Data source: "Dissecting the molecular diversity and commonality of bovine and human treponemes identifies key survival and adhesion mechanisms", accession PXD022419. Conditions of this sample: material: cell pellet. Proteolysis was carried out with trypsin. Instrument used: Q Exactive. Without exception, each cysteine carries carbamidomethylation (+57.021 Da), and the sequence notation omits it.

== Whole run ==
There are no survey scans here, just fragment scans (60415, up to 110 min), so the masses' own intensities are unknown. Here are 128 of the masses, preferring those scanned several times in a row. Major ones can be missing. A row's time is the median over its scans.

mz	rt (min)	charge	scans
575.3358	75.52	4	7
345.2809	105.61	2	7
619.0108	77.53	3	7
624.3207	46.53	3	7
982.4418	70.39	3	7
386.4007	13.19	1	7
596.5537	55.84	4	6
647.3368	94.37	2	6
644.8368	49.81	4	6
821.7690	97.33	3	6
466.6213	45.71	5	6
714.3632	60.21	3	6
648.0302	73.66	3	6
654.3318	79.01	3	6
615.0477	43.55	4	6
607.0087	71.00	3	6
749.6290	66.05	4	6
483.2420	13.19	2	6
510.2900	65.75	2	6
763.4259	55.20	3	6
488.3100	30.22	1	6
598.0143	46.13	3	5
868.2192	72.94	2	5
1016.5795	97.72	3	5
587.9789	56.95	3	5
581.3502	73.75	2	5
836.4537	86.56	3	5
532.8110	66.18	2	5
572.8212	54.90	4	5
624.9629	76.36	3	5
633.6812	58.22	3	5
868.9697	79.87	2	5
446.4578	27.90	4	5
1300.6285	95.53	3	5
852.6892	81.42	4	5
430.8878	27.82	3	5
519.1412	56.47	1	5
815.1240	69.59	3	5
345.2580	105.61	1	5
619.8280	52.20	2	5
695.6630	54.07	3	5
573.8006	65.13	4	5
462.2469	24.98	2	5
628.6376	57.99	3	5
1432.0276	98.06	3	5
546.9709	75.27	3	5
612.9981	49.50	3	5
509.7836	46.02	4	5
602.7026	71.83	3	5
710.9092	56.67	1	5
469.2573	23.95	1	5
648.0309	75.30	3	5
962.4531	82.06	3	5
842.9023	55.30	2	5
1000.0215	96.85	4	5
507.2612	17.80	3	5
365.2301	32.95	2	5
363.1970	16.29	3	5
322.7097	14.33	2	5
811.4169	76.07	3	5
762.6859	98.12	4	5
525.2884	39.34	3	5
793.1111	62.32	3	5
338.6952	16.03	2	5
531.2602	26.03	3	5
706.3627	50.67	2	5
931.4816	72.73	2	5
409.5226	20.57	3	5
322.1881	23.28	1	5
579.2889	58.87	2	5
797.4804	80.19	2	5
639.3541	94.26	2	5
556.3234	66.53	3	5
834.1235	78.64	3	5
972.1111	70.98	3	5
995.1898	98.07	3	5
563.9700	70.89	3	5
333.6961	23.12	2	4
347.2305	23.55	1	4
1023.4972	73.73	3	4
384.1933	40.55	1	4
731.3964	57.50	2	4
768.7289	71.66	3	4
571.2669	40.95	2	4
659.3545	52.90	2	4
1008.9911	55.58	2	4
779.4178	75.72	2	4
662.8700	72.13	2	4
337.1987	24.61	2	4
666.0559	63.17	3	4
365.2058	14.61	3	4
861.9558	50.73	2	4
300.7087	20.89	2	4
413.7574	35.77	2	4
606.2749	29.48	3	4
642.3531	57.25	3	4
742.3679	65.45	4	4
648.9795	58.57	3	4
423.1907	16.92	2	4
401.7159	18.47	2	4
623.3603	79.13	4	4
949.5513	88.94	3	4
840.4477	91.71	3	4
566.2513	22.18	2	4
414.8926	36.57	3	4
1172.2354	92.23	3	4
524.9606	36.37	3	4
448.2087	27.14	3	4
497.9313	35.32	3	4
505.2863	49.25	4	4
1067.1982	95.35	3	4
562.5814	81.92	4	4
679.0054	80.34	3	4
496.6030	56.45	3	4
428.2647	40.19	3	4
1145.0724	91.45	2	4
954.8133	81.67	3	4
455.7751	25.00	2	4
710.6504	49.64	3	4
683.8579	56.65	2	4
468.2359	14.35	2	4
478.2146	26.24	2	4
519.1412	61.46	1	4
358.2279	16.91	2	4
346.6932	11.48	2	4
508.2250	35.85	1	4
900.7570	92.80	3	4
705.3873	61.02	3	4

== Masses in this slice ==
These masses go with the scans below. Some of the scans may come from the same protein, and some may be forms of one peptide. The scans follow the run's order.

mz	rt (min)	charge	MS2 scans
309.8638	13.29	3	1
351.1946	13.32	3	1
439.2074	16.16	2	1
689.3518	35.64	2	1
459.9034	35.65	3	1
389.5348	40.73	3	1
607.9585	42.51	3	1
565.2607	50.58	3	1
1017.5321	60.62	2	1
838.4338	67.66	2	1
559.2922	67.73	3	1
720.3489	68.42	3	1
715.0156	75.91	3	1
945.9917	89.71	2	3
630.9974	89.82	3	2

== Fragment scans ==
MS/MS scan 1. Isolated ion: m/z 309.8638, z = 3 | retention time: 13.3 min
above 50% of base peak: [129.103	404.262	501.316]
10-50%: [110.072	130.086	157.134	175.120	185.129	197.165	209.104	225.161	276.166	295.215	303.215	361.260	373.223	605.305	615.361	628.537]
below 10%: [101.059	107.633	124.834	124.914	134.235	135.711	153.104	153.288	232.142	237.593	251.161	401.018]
Peak labels: {"303.215": "y2 +RK", "404.262": "y3 +T", "501.316": "y4 +P", "251.161": "y4^2+", "615.361": "y5 +N", "129.103": "y1-H2O", "130.086": "y1-NH3", "225.161": "b2-NH3", "295.215": "b3-H2O"}
Top candidate: KLANPTRK (0.99)
From: Uncharacterized protein (FUT82_14265, A0A0B7GWS4, Treponema phagedenis)

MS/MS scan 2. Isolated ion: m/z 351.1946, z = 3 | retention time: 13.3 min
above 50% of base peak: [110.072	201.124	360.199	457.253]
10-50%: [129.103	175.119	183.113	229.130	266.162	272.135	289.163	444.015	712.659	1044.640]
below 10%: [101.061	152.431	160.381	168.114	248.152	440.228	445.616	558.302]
Peak labels: {"175.119": "y1 +R", "289.163": "y2 +N", "360.199": "y3 +A", "457.253": "y4 +P", "229.130": "y4^2+", "558.302": "y5 +T", "272.135": "y2-NH3", "440.228": "y4-NH3", "201.124": "a2", "266.162": "int HK", "110.072": "imm(H)"}
Top candidate: DLHKTPANR (0.99)
From: Uncharacterized protein (FUT82_14265, A0A0B7GWS4, Treponema phagedenis)

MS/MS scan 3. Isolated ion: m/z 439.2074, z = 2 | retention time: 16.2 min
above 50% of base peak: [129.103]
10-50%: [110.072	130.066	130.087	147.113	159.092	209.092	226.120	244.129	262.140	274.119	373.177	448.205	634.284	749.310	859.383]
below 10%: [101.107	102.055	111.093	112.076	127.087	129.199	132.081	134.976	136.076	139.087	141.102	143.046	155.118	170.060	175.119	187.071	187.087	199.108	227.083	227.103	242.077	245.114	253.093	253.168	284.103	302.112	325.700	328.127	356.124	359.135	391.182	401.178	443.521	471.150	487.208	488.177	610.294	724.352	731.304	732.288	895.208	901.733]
Peak labels: {"147.113": "y1 +K", "262.140": "y2 +D", "391.182": "y3 +E", "448.205": "y4 +G", "634.284": "y5 +W", "749.310": "y6 +D", "244.129": "b2 +KD", "731.304": "b6", "129.103": "y1-H2O", "130.087": "y1-NH3", "245.114": "y2-NH3", "732.288": "y6-NH3", "226.120": "b2-H2O", "227.103": "b2-NH3", "101.107": "a1", "187.071": "int GE", "274.119": "int DW-CO", "302.112": "int DW", "359.135": "int DWG", "488.177": "int DWGE", "102.055": "imm(E)", "159.092": "imm(W)"}
Top candidate: KDWGEDK (0.99)
From: Uncharacterized protein (FUT82_14265, A0A0B7GWS4, Treponema phagedenis)

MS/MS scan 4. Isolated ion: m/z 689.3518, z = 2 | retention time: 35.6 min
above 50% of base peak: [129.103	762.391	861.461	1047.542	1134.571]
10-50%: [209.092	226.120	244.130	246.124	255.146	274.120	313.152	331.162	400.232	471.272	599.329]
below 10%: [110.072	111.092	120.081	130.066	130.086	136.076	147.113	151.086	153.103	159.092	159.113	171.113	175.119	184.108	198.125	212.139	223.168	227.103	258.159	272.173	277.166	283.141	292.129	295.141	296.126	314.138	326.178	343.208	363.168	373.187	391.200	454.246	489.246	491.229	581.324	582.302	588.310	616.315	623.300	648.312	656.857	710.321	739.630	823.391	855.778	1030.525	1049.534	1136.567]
Peak labels: {"175.119": "y1 +R", "272.173": "y2 +P", "343.208": "y3 +A", "400.232": "y4 +G", "471.272": "y5 +A", "599.329": "y6 +Q", "762.391": "y7 +Y", "861.461": "y8 +V", "1047.542": "y9 +W", "1134.571": "y10 +S", "244.130": "b2 +DK", "331.162": "b3 +S", "616.315": "b5 +WV", "255.146": "y2-NH3", "454.246": "y5-NH3", "582.302": "y6-NH3", "373.187": "y7-NH3^2+", "226.120": "b2-H2O", "227.103": "b2-NH3", "313.152": "b3-H2O", "314.138": "b3-NH3", "246.124": "int SW-CO", "274.120": "int SW", "292.129": "int YQ", "363.168": "int YQA", "391.200": "int VYQ", "136.076": "imm(Y)", "159.092": "imm(W)"}
Top candidate: DKSWVYQAGAPR (0.99)
From: Uncharacterized protein (FUT82_14265, A0A0B7GWS4, Treponema phagedenis)

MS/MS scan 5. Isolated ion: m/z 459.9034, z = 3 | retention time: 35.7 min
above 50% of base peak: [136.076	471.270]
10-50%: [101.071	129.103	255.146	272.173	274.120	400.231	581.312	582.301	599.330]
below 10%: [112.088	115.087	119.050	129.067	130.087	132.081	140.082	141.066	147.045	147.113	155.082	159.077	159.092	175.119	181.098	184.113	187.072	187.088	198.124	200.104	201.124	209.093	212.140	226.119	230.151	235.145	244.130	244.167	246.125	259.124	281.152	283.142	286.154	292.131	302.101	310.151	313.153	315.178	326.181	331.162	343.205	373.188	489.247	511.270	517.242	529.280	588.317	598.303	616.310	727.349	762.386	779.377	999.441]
Same neutral mass as scan 4, at another charge and at about the same time. The peaks in common include scan 4's b5, y1, y2, y3, y4, y5, y6 and y7.
Peak labels: {"175.119": "y1 +R", "272.173": "y2 +P", "343.205": "y3 +A", "400.231": "y4 +G", "471.270": "y5 +A", "599.330": "y6 +Q", "762.386": "y7 +Y", "244.130": "b2 +DK", "331.162": "b3 +S", "517.242": "b4 +W", "259.124": "b4^2+", "616.310": "b5 +V", "779.377": "b6 +Y", "255.146": "y2-NH3", "326.181": "y3-NH3", "582.301": "y6-NH3", "373.188": "y7-NH3^2+", "226.119": "b2-H2O", "313.153": "b3-H2O", "598.303": "b5-H2O", "489.247": "a4", "588.317": "a5", "129.067": "int AG", "200.104": "int QA", "246.125": "int SW-CO", "274.120": "int SW", "286.154": "int WV", "292.131": "int YQ", "101.071": "imm(Q)", "112.088": "imm(R-NH3)", "136.076": "imm(Y)", "159.092": "imm(W)"}
Top candidate: DKSWVYQAGAPR (0.99)
From: Uncharacterized protein (FUT82_14265, A0A0B7GWS4, Treponema phagedenis)

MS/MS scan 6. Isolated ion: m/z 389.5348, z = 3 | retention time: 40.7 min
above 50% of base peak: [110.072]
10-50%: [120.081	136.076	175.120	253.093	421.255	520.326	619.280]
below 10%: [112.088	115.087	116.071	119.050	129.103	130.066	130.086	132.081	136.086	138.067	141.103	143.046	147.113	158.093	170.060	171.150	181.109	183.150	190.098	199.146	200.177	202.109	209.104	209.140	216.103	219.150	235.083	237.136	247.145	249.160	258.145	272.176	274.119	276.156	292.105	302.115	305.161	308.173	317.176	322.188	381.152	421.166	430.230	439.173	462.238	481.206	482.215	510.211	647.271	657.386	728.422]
Peak labels: {"175.120": "y1 +R", "322.188": "y2 +F", "421.255": "y3 +V", "520.326": "y4 +V", "657.386": "y5 +H", "728.422": "y6 +A", "253.093": "b2 +HD", "439.173": "b3 +W", "510.211": "b4 +A", "647.271": "b5 +H", "158.093": "y1-NH3", "305.161": "y2-NH3", "235.083": "b2-H2O", "421.166": "b3-H2O", "482.215": "a4", "171.150": "int VV-CO", "181.109": "int AH-CO", "199.146": "int VV", "209.104": "int AH", "209.140": "int HV-CO", "219.150": "int VF-CO", "237.136": "int HV", "247.145": "int VF", "274.119": "int DW-CO", "302.115": "int DW", "308.173": "int AHV", "110.072": "imm(H)", "112.088": "imm(R-NH3)", "120.081": "imm(F)"}
Top candidate: HDWAHVVFR (0.99)
From: Uncharacterized protein (FUT82_14265, A0A0B7GWS4, Treponema phagedenis)

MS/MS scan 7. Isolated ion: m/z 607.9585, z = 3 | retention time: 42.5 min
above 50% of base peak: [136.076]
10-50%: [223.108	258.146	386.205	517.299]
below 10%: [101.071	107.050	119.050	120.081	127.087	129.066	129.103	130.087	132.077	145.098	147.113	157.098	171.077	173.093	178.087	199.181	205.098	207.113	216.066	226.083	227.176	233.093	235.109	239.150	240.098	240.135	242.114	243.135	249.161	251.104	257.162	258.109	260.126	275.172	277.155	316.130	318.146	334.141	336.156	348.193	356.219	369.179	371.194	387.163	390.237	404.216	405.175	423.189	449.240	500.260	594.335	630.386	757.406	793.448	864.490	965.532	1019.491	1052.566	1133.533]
Peak labels: {"147.113": "y1 +K", "594.335": "y4 +QYR", "757.406": "y5 +Y", "1019.491": "y7 +DF", "1133.533": "y8 +N", "129.103": "y1-H2O", "130.087": "y1-NH3", "226.083": "b2-NH3", "101.071": "imm(Q)", "120.081": "imm(F)", "136.076": "imm(Y)"}
Top candidate: NQYVSPNDFYQYRK (0.90)
From: Uncharacterized protein (FUT82_14265, A0A0B7GWS4, Treponema phagedenis)
Probable co-eluting peptide: YSTAYILEQK/2 at m/z 608.32, with b2 251.104, y2 275.172, y3 404.216, b4 423.189, y4 517.299, y5 630.386, y6 793.448, y8 965.532, y9 1052.566

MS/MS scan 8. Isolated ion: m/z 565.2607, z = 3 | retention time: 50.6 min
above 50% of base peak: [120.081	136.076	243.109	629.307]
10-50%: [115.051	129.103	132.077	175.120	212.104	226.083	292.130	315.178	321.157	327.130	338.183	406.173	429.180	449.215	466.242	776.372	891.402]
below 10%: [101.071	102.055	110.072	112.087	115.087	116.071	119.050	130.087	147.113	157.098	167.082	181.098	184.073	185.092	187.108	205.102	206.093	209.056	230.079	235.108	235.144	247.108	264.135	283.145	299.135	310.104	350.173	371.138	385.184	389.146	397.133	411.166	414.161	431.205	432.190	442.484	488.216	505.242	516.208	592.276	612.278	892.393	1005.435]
Against scan 7, this peptide measures about 128.09 Da lighter. Moved by the same mass: scan 7's y4 to 466.242 (y3 here), y5 to 629.307 (y4 here), y7 to 891.402 (y6 here).
Peak labels: {"175.120": "y1 +R", "338.183": "y2 +Y", "466.242": "y3 +Q", "629.307": "y4 +Y", "776.372": "y5 +F", "891.402": "y6 +D", "243.109": "b2 +NQ", "406.173": "b3 +Y", "505.242": "b4 +V", "592.276": "b5 +S", "321.157": "y2-NH3", "449.215": "y3-NH3", "612.278": "y4-NH3", "226.083": "b2-NH3", "389.146": "b3-NH3", "488.216": "b4-NH3", "157.098": "int SP-CO", "167.082": "int SP-H2O", "185.092": "int SP", "187.108": "int VS", "212.104": "int PN", "230.079": "int ND", "264.135": "int QY-CO", "292.130": "int QY", "299.135": "int SPN", "327.130": "int PND", "350.173": "int YVS", "414.161": "int SPND", "101.071": "imm(Q)", "112.087": "imm(R-NH3)", "120.081": "imm(F)", "136.076": "imm(Y)"}
Top candidate: NQYVSPNDFYQYR (0.99)
From: Uncharacterized protein (FUT82_14265, A0A0B7GWS4, Treponema phagedenis)

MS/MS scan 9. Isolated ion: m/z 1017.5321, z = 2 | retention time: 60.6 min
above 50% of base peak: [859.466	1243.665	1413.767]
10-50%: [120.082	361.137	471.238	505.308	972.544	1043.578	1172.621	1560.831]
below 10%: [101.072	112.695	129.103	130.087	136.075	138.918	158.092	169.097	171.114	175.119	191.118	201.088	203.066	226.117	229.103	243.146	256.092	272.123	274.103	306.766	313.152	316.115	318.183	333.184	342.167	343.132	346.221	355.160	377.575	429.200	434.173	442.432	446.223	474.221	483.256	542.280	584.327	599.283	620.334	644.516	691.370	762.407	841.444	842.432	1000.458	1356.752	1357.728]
Peak labels: {"175.119": "y1 +R", "505.308": "y4 +KTT", "620.334": "y5 +D", "691.370": "y6 +A", "762.407": "y7 +A", "859.466": "y8 +P", "972.544": "y9 +L", "1043.578": "y10 +A", "1172.621": "y11 +E", "1243.665": "y12 +A", "1356.752": "y13 +L", "1413.767": "y14 +G", "1560.831": "y15 +F", "274.103": "b3 +ASD", "361.137": "b4 +S", "474.221": "b5 +L", "158.092": "y1-NH3", "841.444": "y8-H2O", "842.432": "y8-NH3", "256.092": "b3-H2O", "446.223": "a5", "169.097": "int PA", "171.114": "int GL", "201.088": "int AE", "203.066": "int SD", "272.123": "int AEA", "318.183": "int LFG", "355.160": "int PAAD", "483.256": "int PAADK", "120.082": "imm(F)"}
Top candidate: ASDSLFGLAEALPAADKTTR (0.99)
From: Uncharacterized protein (FUT82_14265, A0A0B7GWS4, Treponema phagedenis)

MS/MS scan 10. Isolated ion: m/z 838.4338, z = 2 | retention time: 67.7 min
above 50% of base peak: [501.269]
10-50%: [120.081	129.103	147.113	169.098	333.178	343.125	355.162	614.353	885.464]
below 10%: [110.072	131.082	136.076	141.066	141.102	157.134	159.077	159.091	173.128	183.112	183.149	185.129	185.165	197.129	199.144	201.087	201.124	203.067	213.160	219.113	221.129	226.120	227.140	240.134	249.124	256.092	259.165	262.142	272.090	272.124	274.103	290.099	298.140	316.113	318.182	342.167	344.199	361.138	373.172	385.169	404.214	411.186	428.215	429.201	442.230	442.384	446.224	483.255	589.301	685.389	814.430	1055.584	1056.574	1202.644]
Compared with scan 9, the neutral mass is about 358.20 Da lighter. Recurring here: scan 9's b3 and b4. Shifted by that mass: scan 9's y4 to 147.113 (y1 here), y5 to 262.142 (y2 here), y6 to 333.178 (y3 here), y7 to 404.214 (y4 here), y8 to 501.269 (y5 here).
Peak labels: {"147.113": "y1 +K", "262.142": "y2 +D", "333.178": "y3 +A", "404.214": "y4 +A", "501.269": "y5 +P", "614.353": "y6 +L", "685.389": "y7 +A", "814.430": "y8 +E", "885.464": "y9 +A", "1055.584": "y11 +GL", "1202.644": "y12 +F", "159.077": "b2 +AS", "274.103": "b3 +D", "361.138": "b4 +S", "129.103": "y1-H2O", "483.255": "y5-H2O", "141.066": "b2-H2O", "256.092": "b3-H2O", "343.125": "b4-H2O", "131.082": "a2", "141.102": "int PA-CO", "157.134": "int LA-CO", "169.098": "int PA", "173.128": "int SL-CO", "183.112": "int SL-H2O", "185.129": "int LA", "201.087": "int AE", "201.124": "int SL", "203.067": "int SD", "240.134": "int PAA", "272.090": "int SDS-H2O", "272.124": "int AEA", "290.099": "int SDS", "318.182": "int LFG", "355.162": "int PAAD", "120.081": "imm(F)"}
Top candidate: ASDSLFGLAEALPAADK (0.99)
From: Uncharacterized protein (FUT82_14265, A0A0B7GWS4, Treponema phagedenis)

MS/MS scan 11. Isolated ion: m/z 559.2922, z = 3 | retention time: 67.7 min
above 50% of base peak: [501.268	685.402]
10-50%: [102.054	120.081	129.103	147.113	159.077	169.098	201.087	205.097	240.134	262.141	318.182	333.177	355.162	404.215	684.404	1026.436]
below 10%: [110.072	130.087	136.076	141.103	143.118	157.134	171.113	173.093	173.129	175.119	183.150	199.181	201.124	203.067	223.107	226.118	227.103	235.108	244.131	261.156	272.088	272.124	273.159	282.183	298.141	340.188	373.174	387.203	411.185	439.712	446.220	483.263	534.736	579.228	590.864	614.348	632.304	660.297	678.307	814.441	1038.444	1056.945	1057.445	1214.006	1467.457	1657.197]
The same neutral mass as scan 10, in a different charge state and at about the same time. Recurring here: scan 10's b2, y1, y2, y3, y4, y5 and y6.
Peak labels: {"147.113": "y1 +K", "262.141": "y2 +D", "333.177": "y3 +A", "404.215": "y4 +A", "501.268": "y5 +P", "614.348": "y6 +L", "159.077": "b2 +AS", "678.307": "b7", "129.103": "y1-H2O", "130.087": "y1-NH3", "244.131": "y2-H2O", "660.297": "b7-H2O", "240.134": "int PAA", "272.124": "int AEA", "282.183": "int ALP", "318.182": "int LFG", "355.162": "int PAAD", "102.054": "imm(E)", "120.081": "imm(F)"}
Top candidate: ASDSLFGLAEALPAADK (0.99)
From: Uncharacterized protein (FUT82_14265, A0A0B7GWS4, Treponema phagedenis)

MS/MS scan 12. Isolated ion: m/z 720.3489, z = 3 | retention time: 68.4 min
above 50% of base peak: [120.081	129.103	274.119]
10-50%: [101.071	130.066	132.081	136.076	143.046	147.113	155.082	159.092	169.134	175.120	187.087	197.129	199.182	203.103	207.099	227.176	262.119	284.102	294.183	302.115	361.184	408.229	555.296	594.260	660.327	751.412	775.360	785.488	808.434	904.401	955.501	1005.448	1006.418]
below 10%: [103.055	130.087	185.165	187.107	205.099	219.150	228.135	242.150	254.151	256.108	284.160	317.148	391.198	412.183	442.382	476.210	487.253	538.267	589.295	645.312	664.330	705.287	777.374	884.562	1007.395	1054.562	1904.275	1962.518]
Peak labels: {"147.113": "y1 +K", "294.183": "y2 +F", "408.229": "y3 +N", "555.296": "y4 +F", "751.412": "y6 +PV", "808.434": "y7 +G", "955.501": "y8 +F", "1054.562": "y9 +V", "302.115": "b2 +DW", "129.103": "y1-H2O", "130.087": "y1-NH3", "391.198": "y3-NH3", "538.267": "y4-NH3", "284.102": "b2-H2O", "594.260": "b10-NH3^2+", "274.119": "a2", "155.082": "int GP", "169.134": "int PV-CO", "197.129": "int PV", "205.099": "int FG", "228.135": "int QV", "254.151": "int GPV", "262.119": "int FN", "101.071": "imm(Q)", "120.081": "imm(F)", "159.092": "imm(W)"}
Top candidate: DWGEDKM(ox)QVVFGPVFNFK (0.99)
From: Uncharacterized protein (FUT82_14265, A0A0B7GWS4, Treponema phagedenis)
Probable co-eluting peptide: ILLQGTPVAQMTEDAIDGER/3 at m/z 719.70, with y1 175.120, b2 227.176, y3 361.184, y4 476.210, y5 589.295, y7 775.360, y8 904.401, y9 1005.448

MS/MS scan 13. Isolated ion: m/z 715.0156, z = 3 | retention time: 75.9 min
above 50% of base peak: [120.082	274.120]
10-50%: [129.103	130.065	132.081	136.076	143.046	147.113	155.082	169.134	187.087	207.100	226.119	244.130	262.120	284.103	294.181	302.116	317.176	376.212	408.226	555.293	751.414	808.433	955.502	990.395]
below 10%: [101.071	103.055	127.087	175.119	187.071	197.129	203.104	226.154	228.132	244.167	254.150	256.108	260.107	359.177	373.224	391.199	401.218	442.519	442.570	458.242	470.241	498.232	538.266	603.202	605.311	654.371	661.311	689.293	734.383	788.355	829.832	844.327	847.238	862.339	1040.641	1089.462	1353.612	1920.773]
Against scan 12, this peptide measures about 16.00 Da lighter. Shared peaks include that scan's b2, y1, y2, y3, y4, y6, y7 and y8.
Peak labels: {"147.113": "y1 +K", "294.181": "y2 +F", "408.226": "y3 +N", "555.293": "y4 +F", "654.371": "y5 +V", "751.414": "y6 +P", "376.212": "y6^2+", "808.433": "y7 +G", "955.502": "y8 +F", "302.116": "b2 +DW", "603.202": "b5 +GED", "862.339": "b7 +KM", "990.395": "b8 +Q", "1089.462": "b9 +V", "129.103": "y1-H2O", "391.199": "y3-NH3", "538.266": "y4-NH3", "734.383": "y6-NH3", "284.103": "b2-H2O", "844.327": "b7-H2O", "274.120": "a2", "127.087": "int GP-CO", "155.082": "int GP", "169.134": "int PV-CO", "187.071": "int GE", "197.129": "int PV", "228.132": "int QV", "244.130": "int DK", "254.150": "int GPV", "260.107": "int MQ", "262.120": "int FN", "359.177": "int MQV", "401.218": "int VFGP", "458.242": "int MQVV", "605.311": "int PVFNF", "101.071": "imm(Q)", "120.082": "imm(F)"}
Top candidate: DWGEDKMQVVFGPVFNFK (0.99)
From: Uncharacterized protein (FUT82_14265, A0A0B7GWS4, Treponema phagedenis)

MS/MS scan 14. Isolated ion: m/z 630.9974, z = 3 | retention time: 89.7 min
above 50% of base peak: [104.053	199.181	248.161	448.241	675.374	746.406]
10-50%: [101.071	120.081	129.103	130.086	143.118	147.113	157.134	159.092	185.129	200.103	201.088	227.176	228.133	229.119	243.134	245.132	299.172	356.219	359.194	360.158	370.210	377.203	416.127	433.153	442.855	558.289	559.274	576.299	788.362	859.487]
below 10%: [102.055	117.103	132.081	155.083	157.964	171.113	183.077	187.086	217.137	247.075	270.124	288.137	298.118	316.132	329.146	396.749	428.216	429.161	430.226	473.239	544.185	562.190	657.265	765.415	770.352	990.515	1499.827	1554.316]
Peak labels: {"147.113": "y1 +K", "248.161": "y2 +T", "377.203": "y3 +E", "448.241": "y4 +A", "576.299": "y5 +Q", "675.374": "y6 +V", "746.406": "y7 +A", "859.487": "y8 +L", "227.176": "b2 +IL", "356.219": "b3 +E", "788.362": "b6 +WMD", "129.103": "y1-H2O", "130.086": "y1-NH3", "359.194": "y3-H2O", "430.226": "y4-H2O", "558.289": "y5-H2O", "559.274": "y5-NH3", "770.352": "b6-H2O", "199.181": "a2", "143.118": "int AV-CO", "157.134": "int LA-CO", "171.113": "int AV", "183.077": "int AE-H2O", "185.129": "int LA", "200.103": "int QA", "201.088": "int AE", "217.137": "int LM-CO", "228.133": "int VQ", "229.119": "int DL", "243.134": "int LE", "245.132": "int LM", "247.075": "int MD", "288.137": "int EW-CO", "298.118": "int EW-H2O", "299.172": "int AVQ", "316.132": "int EW", "329.146": "int QAE", "360.158": "int MDL", "370.210": "int AVQA", "428.216": "int VQAE", "433.153": "int WMD", "101.071": "imm(Q)", "102.055": "imm(E)", "104.053": "imm(M)", "159.092": "imm(W)"}
Top candidate: ILEWMDLMLAVQAETK (0.99)
From: Uncharacterized protein (FUT82_14265, A0A0B7GWS4, Treponema phagedenis)

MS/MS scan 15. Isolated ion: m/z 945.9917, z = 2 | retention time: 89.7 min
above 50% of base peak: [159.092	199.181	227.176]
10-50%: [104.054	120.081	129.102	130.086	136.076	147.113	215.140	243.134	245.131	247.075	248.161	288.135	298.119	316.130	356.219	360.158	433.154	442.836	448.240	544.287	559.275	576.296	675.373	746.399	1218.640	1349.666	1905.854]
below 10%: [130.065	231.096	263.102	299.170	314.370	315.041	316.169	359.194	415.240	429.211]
Same neutral mass as scan 14, in a different charge state and at about the same time. The peaks in common include that scan's b2, b3, y1, y2, y4, y5, y6 and y7.
Peak labels: {"147.113": "y1 +K", "248.161": "y2 +T", "448.240": "y4 +AE", "576.296": "y5 +Q", "675.373": "y6 +V", "746.399": "y7 +A", "1218.640": "y11", "1349.666": "y12 +M", "227.176": "b2 +IL", "356.219": "b3 +E", "129.102": "y1-H2O", "130.086": "y1-NH3", "359.194": "y3-H2O", "559.275": "y5-NH3", "199.181": "a2", "215.140": "int LE-CO", "231.096": "int ET", "243.134": "int LE", "245.131": "int LM", "247.075": "int MD", "288.135": "int EW-CO", "298.119": "int EW-H2O", "299.170": "int AVQ", "316.130": "int EW", "316.169": "int MLA", "360.158": "int MDL", "415.240": "int MLAV", "429.211": "int LEW", "433.154": "int WMD", "104.054": "imm(M)", "159.092": "imm(W)"}
Top candidate: ILEWMDLMLAVQAETK (0.99)
From: Uncharacterized protein (FUT82_14265, A0A0B7GWS4, Treponema phagedenis)

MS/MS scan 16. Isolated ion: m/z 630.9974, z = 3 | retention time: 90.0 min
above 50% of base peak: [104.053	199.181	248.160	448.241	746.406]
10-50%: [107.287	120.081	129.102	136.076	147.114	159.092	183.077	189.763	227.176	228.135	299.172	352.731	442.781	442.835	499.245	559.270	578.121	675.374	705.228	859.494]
The same precursor as scan 14 and at about the same time. Shared peaks include scan 14's b2, y1, y2, y4, y6, y7 and y8.
Peak labels: {"147.114": "y1 +K", "248.160": "y2 +T", "448.241": "y4 +AE", "675.374": "y6 +VQ", "746.406": "y7 +A", "859.494": "y8 +L", "227.176": "b2 +IL", "129.102": "y1-H2O", "559.270": "y5-NH3", "199.181": "a2", "228.135": "int VQ", "299.172": "int AVQ", "104.053": "imm(M)", "159.092": "imm(W)"}
Top candidate: ILEWMDLMLAVQAETK (0.90)
From: Uncharacterized protein (FUT82_14265, A0A0B7GWS4, Treponema phagedenis)

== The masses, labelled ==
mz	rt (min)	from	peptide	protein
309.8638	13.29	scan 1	KLANPTRK	Uncharacterized protein (A0A0B7GWS4)
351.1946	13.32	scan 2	DLHKTPANR	Uncharacterized protein (A0A0B7GWS4)
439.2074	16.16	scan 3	KDWGEDK	Uncharacterized protein (A0A0B7GWS4)
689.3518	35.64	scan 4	DKSWVYQAGAPR	Uncharacterized protein (A0A0B7GWS4)
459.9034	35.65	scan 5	DKSWVYQAGAPR	Uncharacterized protein (A0A0B7GWS4)
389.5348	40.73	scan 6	HDWAHVVFR	Uncharacterized protein (A0A0B7GWS4)
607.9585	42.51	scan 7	NQYVSPNDFYQYRK	Uncharacterized protein (A0A0B7GWS4)
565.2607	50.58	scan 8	NQYVSPNDFYQYR	Uncharacterized protein (A0A0B7GWS4)
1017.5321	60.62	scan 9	ASDSLFGLAEALPAADKTTR	Uncharacterized protein (A0A0B7GWS4)
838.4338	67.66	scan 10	ASDSLFGLAEALPAADK	Uncharacterized protein (A0A0B7GWS4)
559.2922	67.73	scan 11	ASDSLFGLAEALPAADK	Uncharacterized protein (A0A0B7GWS4)
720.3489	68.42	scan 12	DWGEDKM(ox)QVVFGPVFNFK	Uncharacterized protein (A0A0B7GWS4)
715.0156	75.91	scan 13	DWGEDKMQVVFGPVFNFK	Uncharacterized protein (A0A0B7GWS4)
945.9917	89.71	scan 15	ILEWMDLMLAVQAETK	Uncharacterized protein (A0A0B7GWS4)
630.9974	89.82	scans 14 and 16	ILEWMDLMLAVQAETK	Uncharacterized protein (A0A0B7GWS4)

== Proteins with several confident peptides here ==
- Scans 1, 2, 3, 4, 5, 6, 7, 8, 9, 10, 11, 12, 13, 14, 15 and 16: 11 peptides of Uncharacterized protein (FUT82_14265, A0A0B7GWS4, Treponema phagedenis). These scans cover residues 123-142, 171-179, 195-206 and 238-302 of its 319 residues.